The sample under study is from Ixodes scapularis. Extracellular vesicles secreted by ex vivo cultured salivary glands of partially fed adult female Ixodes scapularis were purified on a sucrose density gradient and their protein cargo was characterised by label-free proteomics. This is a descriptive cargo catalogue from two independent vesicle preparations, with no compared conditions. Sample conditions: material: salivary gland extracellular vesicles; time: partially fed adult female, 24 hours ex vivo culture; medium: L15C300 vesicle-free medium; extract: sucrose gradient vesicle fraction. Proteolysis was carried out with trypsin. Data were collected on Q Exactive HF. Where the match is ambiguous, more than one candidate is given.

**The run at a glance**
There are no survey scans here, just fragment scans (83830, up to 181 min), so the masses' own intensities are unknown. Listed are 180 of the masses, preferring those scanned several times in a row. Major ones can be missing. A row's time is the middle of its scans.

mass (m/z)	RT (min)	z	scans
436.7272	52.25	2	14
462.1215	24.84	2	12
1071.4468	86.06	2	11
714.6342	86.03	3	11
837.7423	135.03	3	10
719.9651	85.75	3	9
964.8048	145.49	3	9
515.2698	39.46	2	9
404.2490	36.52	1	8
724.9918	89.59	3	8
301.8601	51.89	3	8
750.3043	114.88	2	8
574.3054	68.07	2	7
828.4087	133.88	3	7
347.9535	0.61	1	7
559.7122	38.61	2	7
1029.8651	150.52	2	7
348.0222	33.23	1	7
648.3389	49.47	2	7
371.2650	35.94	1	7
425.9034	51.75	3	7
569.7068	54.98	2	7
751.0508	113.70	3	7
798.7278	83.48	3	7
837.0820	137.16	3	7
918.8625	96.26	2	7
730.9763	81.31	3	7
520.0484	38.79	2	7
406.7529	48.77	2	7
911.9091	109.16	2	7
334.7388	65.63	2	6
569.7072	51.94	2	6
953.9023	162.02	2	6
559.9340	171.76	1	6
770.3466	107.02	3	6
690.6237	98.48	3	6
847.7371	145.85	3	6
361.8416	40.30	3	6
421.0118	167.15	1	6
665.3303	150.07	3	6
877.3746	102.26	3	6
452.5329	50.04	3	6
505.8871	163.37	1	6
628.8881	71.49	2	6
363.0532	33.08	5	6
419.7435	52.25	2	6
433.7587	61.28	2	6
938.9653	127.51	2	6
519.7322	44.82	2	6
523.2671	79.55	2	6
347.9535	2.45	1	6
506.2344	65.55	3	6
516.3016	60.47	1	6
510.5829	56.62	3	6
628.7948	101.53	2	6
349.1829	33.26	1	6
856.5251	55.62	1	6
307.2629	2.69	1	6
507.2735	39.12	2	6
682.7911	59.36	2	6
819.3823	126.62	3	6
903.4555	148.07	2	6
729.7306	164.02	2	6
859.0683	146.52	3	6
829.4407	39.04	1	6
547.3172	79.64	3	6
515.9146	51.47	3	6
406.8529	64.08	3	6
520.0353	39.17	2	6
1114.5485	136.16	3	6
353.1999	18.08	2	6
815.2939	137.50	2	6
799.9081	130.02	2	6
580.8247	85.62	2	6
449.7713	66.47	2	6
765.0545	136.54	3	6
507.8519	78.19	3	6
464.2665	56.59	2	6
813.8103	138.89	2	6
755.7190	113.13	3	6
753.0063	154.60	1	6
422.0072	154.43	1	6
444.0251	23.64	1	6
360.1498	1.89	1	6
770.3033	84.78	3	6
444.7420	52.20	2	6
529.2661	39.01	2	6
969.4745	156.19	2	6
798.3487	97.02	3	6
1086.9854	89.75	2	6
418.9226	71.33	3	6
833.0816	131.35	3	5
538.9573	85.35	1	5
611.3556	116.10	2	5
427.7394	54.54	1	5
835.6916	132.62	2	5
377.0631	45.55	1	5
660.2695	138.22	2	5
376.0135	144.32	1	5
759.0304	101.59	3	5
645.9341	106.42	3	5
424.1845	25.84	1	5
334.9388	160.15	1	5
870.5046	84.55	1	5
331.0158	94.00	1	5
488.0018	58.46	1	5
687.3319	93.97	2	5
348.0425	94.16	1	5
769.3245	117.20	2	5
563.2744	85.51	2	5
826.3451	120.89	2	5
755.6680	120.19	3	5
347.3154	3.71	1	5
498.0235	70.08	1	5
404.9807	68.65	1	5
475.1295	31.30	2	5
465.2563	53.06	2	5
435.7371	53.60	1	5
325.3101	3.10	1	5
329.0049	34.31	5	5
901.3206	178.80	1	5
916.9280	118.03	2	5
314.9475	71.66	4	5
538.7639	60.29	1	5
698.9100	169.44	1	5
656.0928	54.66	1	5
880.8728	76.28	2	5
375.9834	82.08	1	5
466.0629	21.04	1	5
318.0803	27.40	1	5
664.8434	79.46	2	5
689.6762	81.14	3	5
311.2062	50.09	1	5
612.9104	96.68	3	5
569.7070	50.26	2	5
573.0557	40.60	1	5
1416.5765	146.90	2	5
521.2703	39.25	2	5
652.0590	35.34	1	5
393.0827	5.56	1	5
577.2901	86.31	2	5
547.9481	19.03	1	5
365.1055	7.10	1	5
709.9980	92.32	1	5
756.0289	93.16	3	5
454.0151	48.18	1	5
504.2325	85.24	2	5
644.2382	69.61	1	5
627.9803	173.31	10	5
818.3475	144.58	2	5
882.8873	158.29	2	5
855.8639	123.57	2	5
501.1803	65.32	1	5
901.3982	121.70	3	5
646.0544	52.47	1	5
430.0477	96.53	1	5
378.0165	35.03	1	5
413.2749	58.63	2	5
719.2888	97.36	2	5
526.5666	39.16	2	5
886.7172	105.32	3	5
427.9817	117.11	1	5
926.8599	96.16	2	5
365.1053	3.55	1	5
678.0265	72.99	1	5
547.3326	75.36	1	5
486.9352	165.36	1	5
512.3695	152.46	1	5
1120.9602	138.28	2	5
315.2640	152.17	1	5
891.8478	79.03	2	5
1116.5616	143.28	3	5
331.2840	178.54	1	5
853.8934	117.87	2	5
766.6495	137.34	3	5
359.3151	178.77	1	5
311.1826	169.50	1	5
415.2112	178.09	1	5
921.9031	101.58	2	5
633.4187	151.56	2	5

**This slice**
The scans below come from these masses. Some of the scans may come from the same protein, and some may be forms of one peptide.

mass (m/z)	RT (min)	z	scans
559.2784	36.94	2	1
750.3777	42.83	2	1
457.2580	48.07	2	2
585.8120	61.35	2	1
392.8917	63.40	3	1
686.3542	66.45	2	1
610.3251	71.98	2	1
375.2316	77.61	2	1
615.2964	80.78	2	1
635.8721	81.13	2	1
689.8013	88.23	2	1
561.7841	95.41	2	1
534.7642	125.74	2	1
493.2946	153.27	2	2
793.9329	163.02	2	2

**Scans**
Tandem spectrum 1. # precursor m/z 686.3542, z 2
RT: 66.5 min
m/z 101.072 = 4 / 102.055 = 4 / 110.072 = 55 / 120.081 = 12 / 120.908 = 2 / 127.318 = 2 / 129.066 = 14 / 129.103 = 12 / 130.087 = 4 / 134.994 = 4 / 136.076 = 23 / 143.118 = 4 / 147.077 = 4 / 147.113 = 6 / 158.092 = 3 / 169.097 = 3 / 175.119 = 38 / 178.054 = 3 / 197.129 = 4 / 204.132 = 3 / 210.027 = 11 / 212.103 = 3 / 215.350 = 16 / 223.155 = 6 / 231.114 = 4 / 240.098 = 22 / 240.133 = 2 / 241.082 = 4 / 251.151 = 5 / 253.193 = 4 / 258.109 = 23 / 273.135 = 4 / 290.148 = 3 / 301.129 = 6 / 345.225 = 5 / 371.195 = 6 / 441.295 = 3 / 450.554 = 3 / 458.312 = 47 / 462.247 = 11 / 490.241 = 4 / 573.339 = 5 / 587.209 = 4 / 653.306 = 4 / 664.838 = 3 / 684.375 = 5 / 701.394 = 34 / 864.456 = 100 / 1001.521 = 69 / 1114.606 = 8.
ID: EQLHYQDLAVR, high, 99%
From: Putative conserved secreted protein (A0A4D5RPN1)
Fragment matches:
| m/z | ion |
|---|---|
| 101.072 | imm(Q) |
| 102.055 | a1 |
| 110.072 | imm(H) |
| 136.076 | imm(Y) |
| 158.092 | y1-NH3 |
| 175.119 | y1 |
| 223.155 | internal-LH-CO |
| 240.098 | b2-H2O |
| 241.082 | b2-NH3 |
| 251.151 | internal-LH |
| 258.109 | b2 |
| 273.135 | internal-HY-CO |
| 301.129 | internal-HY |
| 345.225 | y3 |
| 371.195 | b3 |
| 458.312 | y4 |
| 490.241 | b4-H2O |
| 573.339 | y5 |
| 653.306 | b5-H2O |
| 684.375 | y6-NH3 |
| 701.394 | y6 |
| 864.456 | y7 |
| 1001.521 | y8 |
| 1114.606 | y9 |

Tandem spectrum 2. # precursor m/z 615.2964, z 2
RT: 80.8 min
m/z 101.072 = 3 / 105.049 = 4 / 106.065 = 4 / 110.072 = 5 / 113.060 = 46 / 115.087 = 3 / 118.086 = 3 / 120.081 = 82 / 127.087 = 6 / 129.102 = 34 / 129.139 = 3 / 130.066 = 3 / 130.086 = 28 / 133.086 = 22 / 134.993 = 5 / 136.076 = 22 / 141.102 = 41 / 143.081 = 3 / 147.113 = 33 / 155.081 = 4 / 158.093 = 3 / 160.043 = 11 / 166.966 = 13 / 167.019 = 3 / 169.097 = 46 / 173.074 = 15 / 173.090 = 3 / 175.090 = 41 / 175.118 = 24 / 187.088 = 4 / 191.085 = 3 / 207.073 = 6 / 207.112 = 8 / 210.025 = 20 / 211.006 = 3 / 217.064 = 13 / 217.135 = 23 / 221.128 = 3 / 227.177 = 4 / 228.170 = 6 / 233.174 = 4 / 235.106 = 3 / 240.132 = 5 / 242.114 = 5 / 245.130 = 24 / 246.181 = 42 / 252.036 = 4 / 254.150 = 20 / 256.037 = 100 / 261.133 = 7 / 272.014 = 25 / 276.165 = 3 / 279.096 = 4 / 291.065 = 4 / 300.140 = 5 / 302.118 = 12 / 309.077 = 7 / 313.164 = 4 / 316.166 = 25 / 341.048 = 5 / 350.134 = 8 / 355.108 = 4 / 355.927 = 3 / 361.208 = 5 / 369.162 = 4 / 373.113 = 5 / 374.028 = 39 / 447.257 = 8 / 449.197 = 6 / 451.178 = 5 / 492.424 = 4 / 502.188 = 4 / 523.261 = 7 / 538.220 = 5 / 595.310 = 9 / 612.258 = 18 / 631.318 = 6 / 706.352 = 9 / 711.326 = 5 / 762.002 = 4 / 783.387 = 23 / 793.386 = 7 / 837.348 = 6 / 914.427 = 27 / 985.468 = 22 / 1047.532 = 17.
ID: FPAMSTAYDVK, high, 99%
From: purine-nucleoside phosphorylase (A0A4D5RZF4)
Fragment matches:
| m/z | ion |
|---|---|
| 120.081 | imm(F) |
| 129.102 | y1-H2O |
| 130.086 | y1-NH3 |
| 136.076 | imm(Y) |
| 147.113 | y1 |
| 217.135 | a2 |
| 228.170 | y2-H2O |
| 245.130 | b2 |
| 246.181 | y2 |
| 300.140 | internal-PAM |
| 316.166 | b3 |
| 350.134 | internal-AYD |
| 361.208 | y3 |
| 595.310 | y5 |
| 783.387 | y7 |
| 914.427 | y8 |
| 985.468 | y9 |

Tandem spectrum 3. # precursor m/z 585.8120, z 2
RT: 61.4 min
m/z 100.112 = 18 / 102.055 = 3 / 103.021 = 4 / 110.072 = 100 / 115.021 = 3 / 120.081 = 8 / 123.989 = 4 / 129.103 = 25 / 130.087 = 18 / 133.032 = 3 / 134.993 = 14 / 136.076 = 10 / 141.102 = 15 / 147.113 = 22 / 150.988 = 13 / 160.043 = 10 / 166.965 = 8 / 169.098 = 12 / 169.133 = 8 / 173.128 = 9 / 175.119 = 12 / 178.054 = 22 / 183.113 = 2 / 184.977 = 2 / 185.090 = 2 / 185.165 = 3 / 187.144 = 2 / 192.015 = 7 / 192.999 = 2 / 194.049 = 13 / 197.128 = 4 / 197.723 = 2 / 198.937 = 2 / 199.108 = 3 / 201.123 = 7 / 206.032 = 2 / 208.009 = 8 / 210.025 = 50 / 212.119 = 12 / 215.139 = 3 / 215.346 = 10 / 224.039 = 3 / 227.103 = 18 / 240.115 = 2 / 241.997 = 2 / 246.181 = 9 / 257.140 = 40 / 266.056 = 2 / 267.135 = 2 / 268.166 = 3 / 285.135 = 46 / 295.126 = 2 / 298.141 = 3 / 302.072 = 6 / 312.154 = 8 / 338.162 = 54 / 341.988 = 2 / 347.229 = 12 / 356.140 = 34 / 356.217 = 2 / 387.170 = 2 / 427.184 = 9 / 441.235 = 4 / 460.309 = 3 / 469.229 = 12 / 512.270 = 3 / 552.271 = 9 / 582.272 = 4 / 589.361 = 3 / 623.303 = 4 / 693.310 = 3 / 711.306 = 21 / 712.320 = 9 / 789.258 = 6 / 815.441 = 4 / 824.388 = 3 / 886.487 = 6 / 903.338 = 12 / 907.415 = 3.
ID: HFAPEEITVK, fairly high, 95%
From: Putative heat shock-related protein (A0A4D5RHE1)
Fragment matches:
| m/z | ion |
|---|---|
| 102.055 | imm(E) |
| 110.072 | imm(H) |
| 120.081 | imm(F) |
| 129.103 | y1-H2O |
| 130.087 | y1-NH3 |
| 141.102 | internal-AP-CO |
| 147.113 | y1 |
| 169.098 | internal-AP |
| 173.128 | internal-TV-CO |
| 183.113 | internal-TV-H2O |
| 187.144 | internal-IT-CO |
| 197.128 | internal-IT-H2O |
| 199.108 | internal-PE-CO |
| 201.123 | internal-TV |
| 215.139 | internal-IT |
| 227.103 | internal-PE |
| 246.181 | y2 |
| 257.140 | a2 |
| 285.135 | b2 |
| 298.141 | internal-APE |
| 338.162 | b3-H2O |
| 347.229 | y3 |
| 427.184 | internal-APEE |
| 460.309 | y4 |
| 469.229 | internal-PEEI |
| 582.272 | b5 |
| 589.361 | y5 |
| 693.310 | b6-H2O |
| 711.306 | b6 |
| 815.441 | y7 |
| 824.388 | b7 |
| 886.487 | y8 |
| 907.415 | b8-H2O |

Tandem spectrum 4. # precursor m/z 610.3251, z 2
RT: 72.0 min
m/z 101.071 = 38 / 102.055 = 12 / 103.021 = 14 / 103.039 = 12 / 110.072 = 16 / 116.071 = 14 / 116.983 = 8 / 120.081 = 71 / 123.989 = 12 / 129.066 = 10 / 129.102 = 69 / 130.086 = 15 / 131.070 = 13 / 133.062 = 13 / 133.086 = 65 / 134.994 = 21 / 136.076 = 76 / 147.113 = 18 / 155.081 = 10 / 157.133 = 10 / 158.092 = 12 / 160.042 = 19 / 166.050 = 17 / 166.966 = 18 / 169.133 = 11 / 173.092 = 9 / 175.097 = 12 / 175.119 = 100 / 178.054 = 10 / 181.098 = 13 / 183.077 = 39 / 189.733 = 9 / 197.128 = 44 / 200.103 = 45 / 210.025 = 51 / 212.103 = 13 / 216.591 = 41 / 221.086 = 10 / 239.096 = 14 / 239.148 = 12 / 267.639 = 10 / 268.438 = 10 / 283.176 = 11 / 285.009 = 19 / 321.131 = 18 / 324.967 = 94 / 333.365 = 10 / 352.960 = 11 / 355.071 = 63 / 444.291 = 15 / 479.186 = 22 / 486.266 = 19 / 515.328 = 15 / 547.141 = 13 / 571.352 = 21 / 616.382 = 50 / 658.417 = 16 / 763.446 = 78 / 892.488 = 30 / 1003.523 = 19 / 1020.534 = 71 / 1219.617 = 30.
ID: AQQEFTAGVLR, high, 99%
From: Secretory carrier-associated membrane protein (IscW_ISCW004504, B7PH82)
Fragment matches:
| m/z | ion |
|---|---|
| 101.071 | imm(Q) |
| 102.055 | imm(E) |
| 120.081 | imm(F) |
| 158.092 | y1-NH3 |
| 175.119 | y1 |
| 183.077 | b2-NH3 |
| 200.103 | b2 |
| 444.291 | y4 |
| 515.328 | y5 |
| 616.382 | y6 |
| 763.446 | y7 |
| 892.488 | y8 |
| 1003.523 | y9-NH3 |

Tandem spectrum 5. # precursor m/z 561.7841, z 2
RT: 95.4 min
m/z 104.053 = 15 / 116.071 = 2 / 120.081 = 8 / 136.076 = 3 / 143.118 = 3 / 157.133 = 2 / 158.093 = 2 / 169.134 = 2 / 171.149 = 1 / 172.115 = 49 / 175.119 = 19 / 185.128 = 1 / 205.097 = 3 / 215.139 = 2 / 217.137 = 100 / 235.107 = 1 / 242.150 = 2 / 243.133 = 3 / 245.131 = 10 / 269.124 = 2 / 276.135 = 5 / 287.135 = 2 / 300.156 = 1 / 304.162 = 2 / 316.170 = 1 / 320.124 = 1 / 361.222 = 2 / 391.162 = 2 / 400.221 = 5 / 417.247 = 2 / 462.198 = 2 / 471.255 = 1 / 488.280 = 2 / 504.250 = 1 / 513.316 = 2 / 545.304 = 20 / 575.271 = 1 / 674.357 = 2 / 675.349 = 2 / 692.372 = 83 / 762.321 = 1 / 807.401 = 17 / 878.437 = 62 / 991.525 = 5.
ID: MIADFGALER, high, 99%
From: Putative conserved secreted protein (A0A4D5RPN1)
Fragment matches:
| m/z | ion |
|---|---|
| 104.053 | imm(M) |
| 120.081 | imm(F) |
| 157.133 | internal-IA-CO |
| 158.093 | y1-NH3 |
| 175.119 | y1 |
| 185.128 | internal-IA |
| 205.097 | internal-FG |
| 215.139 | internal-LE-CO |
| 217.137 | a2 |
| 242.150 | internal-GAL |
| 243.133 | internal-LE |
| 245.131 | b2 |
| 276.135 | internal-FGA |
| 287.135 | y2-NH3 |
| 300.156 | internal-IAD |
| 304.162 | y2 |
| 316.170 | b3 |
| 320.124 | internal-DFG |
| 391.162 | internal-ADFG |
| 400.221 | y3-NH3 |
| 417.247 | y3 |
| 471.255 | y4-NH3 |
| 488.280 | y4 |
| 545.304 | y5 |
| 674.357 | y6-H2O |
| 675.349 | y6-NH3 |
| 692.372 | y6 |
| 807.401 | y7 |
| 878.437 | y8 |
| 991.525 | y9 |

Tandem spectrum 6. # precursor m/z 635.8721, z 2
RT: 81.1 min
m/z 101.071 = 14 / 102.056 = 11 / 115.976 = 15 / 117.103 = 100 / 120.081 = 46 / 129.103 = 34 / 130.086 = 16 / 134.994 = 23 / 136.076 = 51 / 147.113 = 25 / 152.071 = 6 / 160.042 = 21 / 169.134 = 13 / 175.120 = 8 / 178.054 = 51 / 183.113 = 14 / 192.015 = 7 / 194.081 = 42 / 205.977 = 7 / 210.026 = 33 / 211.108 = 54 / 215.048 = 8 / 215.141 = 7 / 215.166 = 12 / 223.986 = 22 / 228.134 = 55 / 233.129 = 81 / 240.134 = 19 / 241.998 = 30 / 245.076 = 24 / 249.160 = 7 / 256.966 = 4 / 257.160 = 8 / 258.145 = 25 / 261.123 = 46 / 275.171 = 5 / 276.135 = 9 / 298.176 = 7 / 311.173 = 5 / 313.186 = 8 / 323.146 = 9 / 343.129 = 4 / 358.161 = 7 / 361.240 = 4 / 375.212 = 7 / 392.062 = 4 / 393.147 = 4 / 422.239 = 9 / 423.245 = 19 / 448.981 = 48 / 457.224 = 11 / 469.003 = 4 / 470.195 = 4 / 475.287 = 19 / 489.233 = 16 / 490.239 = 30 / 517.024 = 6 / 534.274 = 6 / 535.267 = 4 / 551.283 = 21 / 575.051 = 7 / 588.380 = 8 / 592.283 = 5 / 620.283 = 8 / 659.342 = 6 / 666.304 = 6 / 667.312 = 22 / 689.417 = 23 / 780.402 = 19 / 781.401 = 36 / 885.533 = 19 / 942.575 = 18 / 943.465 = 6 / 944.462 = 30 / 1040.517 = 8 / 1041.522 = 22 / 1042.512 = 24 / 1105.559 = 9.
ID: VGTAGPVTLGGLTK, fairly high, 90%
From: DM13 domain-containing protein (8030398, B7PRR8)
Fragment matches:
| m/z | ion |
|---|---|
| 129.103 | a2 |
| 130.086 | y1-NH3 |
| 147.113 | y1 |
| 240.134 | b3-H2O |
| 258.145 | b3 |
| 311.173 | b4-H2O |
| 361.240 | y3 |
| 475.287 | y5 |
| 588.380 | y6 |
| 689.417 | y7 |
| 885.533 | y9 |
| 942.575 | y10 |

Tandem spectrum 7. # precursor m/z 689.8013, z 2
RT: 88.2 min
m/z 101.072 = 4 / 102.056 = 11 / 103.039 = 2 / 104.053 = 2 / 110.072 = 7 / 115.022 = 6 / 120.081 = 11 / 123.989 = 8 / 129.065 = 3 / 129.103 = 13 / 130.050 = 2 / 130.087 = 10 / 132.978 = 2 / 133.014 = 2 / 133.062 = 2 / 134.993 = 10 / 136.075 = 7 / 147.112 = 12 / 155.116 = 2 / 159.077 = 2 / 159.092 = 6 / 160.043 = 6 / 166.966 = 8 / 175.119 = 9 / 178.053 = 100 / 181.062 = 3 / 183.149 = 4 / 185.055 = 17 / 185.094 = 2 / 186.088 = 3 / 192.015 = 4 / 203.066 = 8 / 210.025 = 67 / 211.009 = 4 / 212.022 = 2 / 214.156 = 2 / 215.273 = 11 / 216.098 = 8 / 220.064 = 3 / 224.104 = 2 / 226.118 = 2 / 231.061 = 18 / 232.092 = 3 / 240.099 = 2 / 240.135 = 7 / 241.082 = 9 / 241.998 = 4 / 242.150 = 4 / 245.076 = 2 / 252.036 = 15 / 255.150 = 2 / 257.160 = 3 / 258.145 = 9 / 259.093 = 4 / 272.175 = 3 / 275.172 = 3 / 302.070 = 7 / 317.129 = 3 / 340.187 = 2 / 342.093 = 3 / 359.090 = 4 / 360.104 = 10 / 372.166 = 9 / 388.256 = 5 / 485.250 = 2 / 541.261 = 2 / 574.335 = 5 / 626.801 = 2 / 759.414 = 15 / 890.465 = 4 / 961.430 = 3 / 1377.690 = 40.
ID: DDEEMGQWLQK, high, 99%
From: Putative spectrin beta chain (A0A4D5RSV6)
Fragment matches:
| m/z | ion |
|---|---|
| 101.072 | imm(Q) |
| 102.056 | imm(E) |
| 104.053 | imm(M) |
| 129.103 | y1-H2O |
| 130.087 | y1-NH3 |
| 147.112 | y1 |
| 159.092 | imm(W) |
| 203.066 | a2 |
| 231.061 | b2 |
| 257.160 | y2-H2O |
| 258.145 | y2-NH3 |
| 275.172 | y2 |
| 342.093 | b3-H2O |
| 360.104 | b3 |
| 388.256 | y3 |
| 574.335 | y4 |
| 759.414 | y6 |

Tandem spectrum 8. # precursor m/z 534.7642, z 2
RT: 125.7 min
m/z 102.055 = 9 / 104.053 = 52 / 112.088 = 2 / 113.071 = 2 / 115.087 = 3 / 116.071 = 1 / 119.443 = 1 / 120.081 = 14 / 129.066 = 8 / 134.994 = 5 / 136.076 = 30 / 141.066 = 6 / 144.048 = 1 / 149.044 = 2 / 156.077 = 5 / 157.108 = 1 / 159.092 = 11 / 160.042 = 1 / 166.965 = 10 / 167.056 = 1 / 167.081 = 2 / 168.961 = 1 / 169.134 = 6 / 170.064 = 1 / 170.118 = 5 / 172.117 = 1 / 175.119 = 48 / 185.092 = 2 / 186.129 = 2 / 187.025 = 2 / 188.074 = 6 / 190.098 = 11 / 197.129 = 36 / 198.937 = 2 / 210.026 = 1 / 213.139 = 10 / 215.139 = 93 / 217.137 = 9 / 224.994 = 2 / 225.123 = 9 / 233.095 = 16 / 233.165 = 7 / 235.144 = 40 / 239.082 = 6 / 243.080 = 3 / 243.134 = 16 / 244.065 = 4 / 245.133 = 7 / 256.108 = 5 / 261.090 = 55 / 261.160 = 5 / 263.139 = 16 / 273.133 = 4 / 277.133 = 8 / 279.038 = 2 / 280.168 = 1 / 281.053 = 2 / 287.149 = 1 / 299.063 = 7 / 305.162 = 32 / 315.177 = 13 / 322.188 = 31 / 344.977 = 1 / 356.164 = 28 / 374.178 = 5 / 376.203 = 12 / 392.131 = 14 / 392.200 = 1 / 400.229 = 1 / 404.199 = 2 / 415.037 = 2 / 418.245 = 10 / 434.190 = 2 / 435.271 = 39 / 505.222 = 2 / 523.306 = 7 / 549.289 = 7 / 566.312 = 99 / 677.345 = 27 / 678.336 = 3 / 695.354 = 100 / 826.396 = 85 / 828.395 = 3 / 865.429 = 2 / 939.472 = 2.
ID: ELMEMLFR, high, 99%
From: Putative conserved secreted protein (A0A4D5RPN1)
Fragment matches:
| m/z | ion |
|---|---|
| 102.055 | a1 |
| 104.053 | imm(M) |
| 112.088 | imm(R-NH3) |
| 120.081 | imm(F) |
| 157.108 | y1-H2O |
| 175.119 | y1 |
| 215.139 | a2 |
| 217.137 | internal-LM-CO |
| 225.123 | b2-H2O |
| 233.095 | internal-ME-CO |
| 233.165 | internal-LF-CO |
| 243.080 | internal-ME-H2O |
| 243.134 | b2 |
| 245.133 | internal-LM |
| 261.090 | internal-ME |
| 261.160 | internal-LF |
| 305.162 | y2-NH3 |
| 322.188 | y2 |
| 356.164 | b3-H2O |
| 374.178 | b3 |
| 392.131 | internal-MEM |
| 392.200 | internal-MLF |
| 418.245 | y3-NH3 |
| 435.271 | y3 |
| 549.289 | y4-NH3 |
| 566.312 | y4 |
| 677.345 | y5-H2O |
| 695.354 | y5 |
| 826.396 | y6 |
| 939.472 | y7 |

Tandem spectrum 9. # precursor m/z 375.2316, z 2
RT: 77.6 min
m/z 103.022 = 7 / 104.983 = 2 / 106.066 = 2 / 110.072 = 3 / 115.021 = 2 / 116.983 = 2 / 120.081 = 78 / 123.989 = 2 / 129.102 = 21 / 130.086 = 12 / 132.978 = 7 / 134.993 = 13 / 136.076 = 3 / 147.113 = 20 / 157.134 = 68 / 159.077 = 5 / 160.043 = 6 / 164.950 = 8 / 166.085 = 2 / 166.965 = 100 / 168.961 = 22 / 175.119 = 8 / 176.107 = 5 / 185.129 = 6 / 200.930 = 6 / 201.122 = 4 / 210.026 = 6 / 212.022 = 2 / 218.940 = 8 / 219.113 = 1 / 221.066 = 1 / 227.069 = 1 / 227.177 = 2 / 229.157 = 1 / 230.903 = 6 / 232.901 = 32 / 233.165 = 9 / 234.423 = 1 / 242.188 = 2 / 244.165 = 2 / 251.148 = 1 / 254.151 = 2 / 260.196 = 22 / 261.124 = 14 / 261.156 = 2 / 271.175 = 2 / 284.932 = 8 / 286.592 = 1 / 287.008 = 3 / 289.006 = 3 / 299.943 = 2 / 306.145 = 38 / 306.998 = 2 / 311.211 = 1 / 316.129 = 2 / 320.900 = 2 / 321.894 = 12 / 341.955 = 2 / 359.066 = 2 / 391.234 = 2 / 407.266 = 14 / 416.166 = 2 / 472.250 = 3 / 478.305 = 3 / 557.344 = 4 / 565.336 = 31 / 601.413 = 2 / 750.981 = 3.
ID: ALSAFLK, fairly high, 95%
From: Putative ribosomal protein s19 (A0A4D5S407)
Fragment matches:
| m/z | ion |
|---|---|
| 120.081 | imm(F) |
| 129.102 | y1-H2O |
| 130.086 | y1-NH3 |
| 147.113 | y1 |
| 157.134 | a2 |
| 185.129 | b2 |
| 242.188 | y2-H2O |
| 244.165 | a3 |
| 254.151 | b3-H2O |
| 260.196 | y2 |
| 306.145 | internal-SAF |
| 407.266 | y3 |
| 478.305 | y4 |
| 565.336 | y5 |

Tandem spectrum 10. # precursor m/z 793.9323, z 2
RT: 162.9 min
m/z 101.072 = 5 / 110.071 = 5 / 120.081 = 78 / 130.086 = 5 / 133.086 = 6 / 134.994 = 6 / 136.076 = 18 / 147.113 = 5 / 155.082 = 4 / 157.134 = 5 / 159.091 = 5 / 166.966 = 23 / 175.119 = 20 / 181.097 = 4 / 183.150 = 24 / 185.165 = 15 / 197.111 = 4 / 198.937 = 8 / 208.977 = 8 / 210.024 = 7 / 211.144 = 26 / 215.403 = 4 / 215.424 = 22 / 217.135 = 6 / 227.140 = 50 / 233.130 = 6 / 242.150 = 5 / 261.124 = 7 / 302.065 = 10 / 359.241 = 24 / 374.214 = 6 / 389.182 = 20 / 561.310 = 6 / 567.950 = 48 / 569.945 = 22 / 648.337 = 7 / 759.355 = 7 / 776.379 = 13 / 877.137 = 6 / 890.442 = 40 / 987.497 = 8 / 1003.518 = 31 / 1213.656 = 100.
ID: (+42.01)-ALFPLLNQSSDLAR, high, 99%
From: Putative heat shock-related protein (A0A4D5RHE1)
Fragment matches:
| m/z | ion |
|---|---|
| 101.072 | imm(Q) |
| 120.081 | imm(F) |
| 175.119 | y1 |
| 183.150 | internal-PL-CO |
| 211.144 | internal-PL |
| 227.140 | b2 |
| 359.241 | y3 |
| 374.214 | b3 |
| 561.310 | y5 |
| 648.337 | y6 |
| 759.355 | y7-NH3 |
| 776.379 | y7 |
| 890.442 | y8 |
| 1003.518 | y9 |
| 1213.656 | y11 |

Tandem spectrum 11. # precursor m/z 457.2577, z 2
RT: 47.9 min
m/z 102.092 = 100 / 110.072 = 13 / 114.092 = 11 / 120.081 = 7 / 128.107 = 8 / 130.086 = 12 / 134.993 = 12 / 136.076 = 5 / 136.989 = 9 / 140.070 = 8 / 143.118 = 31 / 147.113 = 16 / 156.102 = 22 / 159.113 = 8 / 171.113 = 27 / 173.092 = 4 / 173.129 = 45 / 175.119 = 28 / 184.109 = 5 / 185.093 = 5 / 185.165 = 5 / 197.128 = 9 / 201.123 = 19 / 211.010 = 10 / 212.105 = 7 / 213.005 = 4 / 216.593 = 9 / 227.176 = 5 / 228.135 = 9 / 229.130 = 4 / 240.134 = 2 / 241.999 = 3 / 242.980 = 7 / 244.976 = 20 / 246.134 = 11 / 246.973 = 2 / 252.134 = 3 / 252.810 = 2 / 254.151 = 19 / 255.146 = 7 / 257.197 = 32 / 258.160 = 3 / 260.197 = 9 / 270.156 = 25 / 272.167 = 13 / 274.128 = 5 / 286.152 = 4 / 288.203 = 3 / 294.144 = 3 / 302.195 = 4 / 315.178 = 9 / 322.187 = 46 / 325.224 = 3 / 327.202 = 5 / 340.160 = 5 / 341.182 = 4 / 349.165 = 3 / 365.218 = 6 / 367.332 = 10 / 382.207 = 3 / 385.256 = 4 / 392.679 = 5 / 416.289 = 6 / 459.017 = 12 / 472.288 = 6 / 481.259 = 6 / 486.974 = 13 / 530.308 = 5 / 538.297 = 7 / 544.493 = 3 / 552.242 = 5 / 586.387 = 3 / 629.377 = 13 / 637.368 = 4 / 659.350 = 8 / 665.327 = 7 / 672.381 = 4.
ID: unidentified

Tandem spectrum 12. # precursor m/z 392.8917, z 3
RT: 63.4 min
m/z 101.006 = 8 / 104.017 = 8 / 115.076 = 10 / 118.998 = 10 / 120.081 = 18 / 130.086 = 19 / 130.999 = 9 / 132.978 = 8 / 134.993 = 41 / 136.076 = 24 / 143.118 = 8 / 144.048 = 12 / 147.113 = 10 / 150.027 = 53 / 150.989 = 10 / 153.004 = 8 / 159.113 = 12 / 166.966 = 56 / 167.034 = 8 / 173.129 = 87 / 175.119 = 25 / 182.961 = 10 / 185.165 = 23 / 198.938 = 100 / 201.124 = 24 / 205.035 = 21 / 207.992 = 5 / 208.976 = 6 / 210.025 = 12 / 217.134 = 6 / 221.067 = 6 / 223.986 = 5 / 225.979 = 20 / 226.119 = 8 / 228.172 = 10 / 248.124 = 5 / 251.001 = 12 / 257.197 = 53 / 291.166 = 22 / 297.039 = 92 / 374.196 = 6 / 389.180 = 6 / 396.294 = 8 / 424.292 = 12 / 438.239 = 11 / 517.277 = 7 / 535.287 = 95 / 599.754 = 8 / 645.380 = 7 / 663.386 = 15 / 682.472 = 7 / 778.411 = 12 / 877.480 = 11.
ID: VSLVDKPFGSK, high, 99%
From: Putative adaptor protein enigma (A0A4D5RB12)
Fragment matches:
| m/z | ion |
|---|---|
| 120.081 | imm(F) |
| 130.086 | y1-NH3 |
| 147.113 | y1 |
| 159.113 | a2 |
| 291.166 | y3 |
| 389.180 | internal-PFGS |
| 438.239 | y4 |
| 517.277 | y5-H2O |
| 535.287 | y5 |
| 645.380 | y6-H2O |
| 663.386 | y6 |
| 778.411 | y7 |
| 877.480 | y8 |

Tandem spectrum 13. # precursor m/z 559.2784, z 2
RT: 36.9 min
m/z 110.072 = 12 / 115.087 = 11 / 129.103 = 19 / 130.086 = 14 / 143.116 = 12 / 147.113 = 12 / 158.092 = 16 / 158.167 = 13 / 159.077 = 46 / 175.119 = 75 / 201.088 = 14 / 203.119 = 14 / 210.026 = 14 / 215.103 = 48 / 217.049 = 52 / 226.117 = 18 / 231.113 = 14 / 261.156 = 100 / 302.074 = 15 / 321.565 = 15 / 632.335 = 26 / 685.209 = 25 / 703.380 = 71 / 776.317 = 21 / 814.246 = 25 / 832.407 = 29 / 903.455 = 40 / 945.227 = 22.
ID: VDAEASAEAVR, fairly high, 95%
From: Putative spectrin beta chain (A0A4D5RSV6)
Fragment matches:
| m/z | ion |
|---|---|
| 158.092 | y1-NH3 |
| 175.119 | y1 |
| 215.103 | b2 |
| 632.335 | y6 |
| 703.380 | y7 |
| 832.407 | y8 |
| 903.455 | y9 |

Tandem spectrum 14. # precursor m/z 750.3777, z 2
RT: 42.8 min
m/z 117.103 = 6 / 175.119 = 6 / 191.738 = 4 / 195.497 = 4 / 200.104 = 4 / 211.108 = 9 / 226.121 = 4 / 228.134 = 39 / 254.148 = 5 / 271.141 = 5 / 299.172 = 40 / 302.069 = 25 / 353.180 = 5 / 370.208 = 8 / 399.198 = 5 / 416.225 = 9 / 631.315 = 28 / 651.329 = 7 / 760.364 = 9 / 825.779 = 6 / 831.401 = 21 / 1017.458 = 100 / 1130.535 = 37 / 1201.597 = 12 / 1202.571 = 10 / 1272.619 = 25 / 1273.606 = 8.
ID: VQAAIGEAEGSAGPSR, high, 99%
From: Putative spectrin beta chain (A0A4D5RSV6)
Fragment matches:
| m/z | ion |
|---|---|
| 175.119 | y1 |
| 200.104 | internal-QA |
| 211.108 | b2-NH3 |
| 228.134 | b2 |
| 271.141 | internal-QAA |
| 299.172 | b3 |
| 353.180 | b4-NH3 |
| 370.208 | b4 |
| 399.198 | y4-NH3 |
| 416.225 | y4 |
| 631.315 | y7 |
| 760.364 | y8 |
| 831.401 | y9 |
| 1017.458 | y11 |
| 1130.535 | y12 |
| 1272.619 | y14 |

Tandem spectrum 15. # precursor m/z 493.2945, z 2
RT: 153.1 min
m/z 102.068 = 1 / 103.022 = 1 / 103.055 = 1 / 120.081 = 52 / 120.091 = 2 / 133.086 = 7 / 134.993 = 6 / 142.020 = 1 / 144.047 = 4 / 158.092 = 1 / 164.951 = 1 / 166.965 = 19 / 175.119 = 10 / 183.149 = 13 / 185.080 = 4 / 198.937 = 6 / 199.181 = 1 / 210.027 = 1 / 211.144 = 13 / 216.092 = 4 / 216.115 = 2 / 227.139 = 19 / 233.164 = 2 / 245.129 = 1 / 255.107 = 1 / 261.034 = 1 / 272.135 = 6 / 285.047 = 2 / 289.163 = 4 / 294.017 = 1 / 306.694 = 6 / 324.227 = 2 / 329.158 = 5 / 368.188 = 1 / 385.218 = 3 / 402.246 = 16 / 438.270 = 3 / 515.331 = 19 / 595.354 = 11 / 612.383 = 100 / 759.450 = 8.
ID: (+42.01)-ALFPLLNR, high, 99%
From: a variant or close relative of Putative heat shock-related protein (A0A4D5RHE1)
Fragment matches:
| m/z | ion |
|---|---|
| 120.081 | imm(F) |
| 158.092 | y1-NH3 |
| 175.119 | y1 |
| 183.149 | internal-PL-CO |
| 211.144 | internal-PL |
| 227.139 | b2 |
| 245.129 | internal-FP |
| 272.135 | y2-NH3 |
| 289.163 | y2 |
| 306.694 | y5²⁺ |
| 324.227 | internal-PLL |
| 385.218 | y3-NH3 |
| 402.246 | y3 |
| 438.270 | internal-PLLN |
| 515.331 | y4 |
| 595.354 | y5-NH3 |
| 612.383 | y5 |
| 759.450 | y6 |

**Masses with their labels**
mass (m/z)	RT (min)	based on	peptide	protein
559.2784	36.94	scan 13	VDAEASAEAVR	Putative spectrin beta chain (A0A4D5RSV6)
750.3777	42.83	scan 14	VQAAIGEAEGSAGPSR	Putative spectrin beta chain (A0A4D5RSV6)
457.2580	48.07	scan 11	unassigned	-
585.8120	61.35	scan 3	HFAPEEITVK	Putative heat shock-related protein (A0A4D5RHE1)
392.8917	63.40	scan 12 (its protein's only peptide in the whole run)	VSLVDKPFGSK	Putative adaptor protein enigma (A0A4D5RB12) (rests on one peptide)
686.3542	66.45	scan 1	EQLHYQDLAVR	Putative conserved secreted protein (A0A4D5RPN1)
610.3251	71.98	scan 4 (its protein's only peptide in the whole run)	AQQEFTAGVLR	Secretory carrier-associated membrane protein (B7PH82) (rests on one peptide)
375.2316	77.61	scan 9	ALSAFLK	Putative ribosomal protein s19 (A0A4D5S407)
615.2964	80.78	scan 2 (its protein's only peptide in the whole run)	FPAMSTAYDVK	purine-nucleoside phosphorylase (A0A4D5RZF4) (rests on one peptide)
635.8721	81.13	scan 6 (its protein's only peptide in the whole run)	VGTAGPVTLGGLTK	DM13 domain-containing protein (B7PRR8) (rests on one peptide)
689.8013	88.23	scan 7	DDEEMGQWLQK	Putative spectrin beta chain (A0A4D5RSV6)
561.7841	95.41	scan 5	MIADFGALER	Putative conserved secreted protein (A0A4D5RPN1)
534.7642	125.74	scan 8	ELMEMLFR	Putative conserved secreted protein (A0A4D5RPN1)
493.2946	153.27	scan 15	(+42.01)-ALFPLLNR	a variant or close relative of Putative heat shock-related protein (A0A4D5RHE1)
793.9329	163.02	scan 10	(+42.01)-ALFPLLNQSSDLAR	Putative heat shock-related protein (A0A4D5RHE1)

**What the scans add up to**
- Scans 1, 5 and 8: 3 peptides of Putative conserved secreted protein (A0A4D5RPN1). These scans cover residues 145-152, 166-176 and 424-433 of its 526 residues.
- Scans 3, 10 and 15: 3 peptides of Putative heat shock-related protein (A0A4D5RHE1) or of its close relatives.
- Scans 7, 13 and 14: 3 peptides of Putative spectrin beta chain (A0A4D5RSV6). These scans cover residues 2118-2128 and 2314-2340 of its 2374 residues.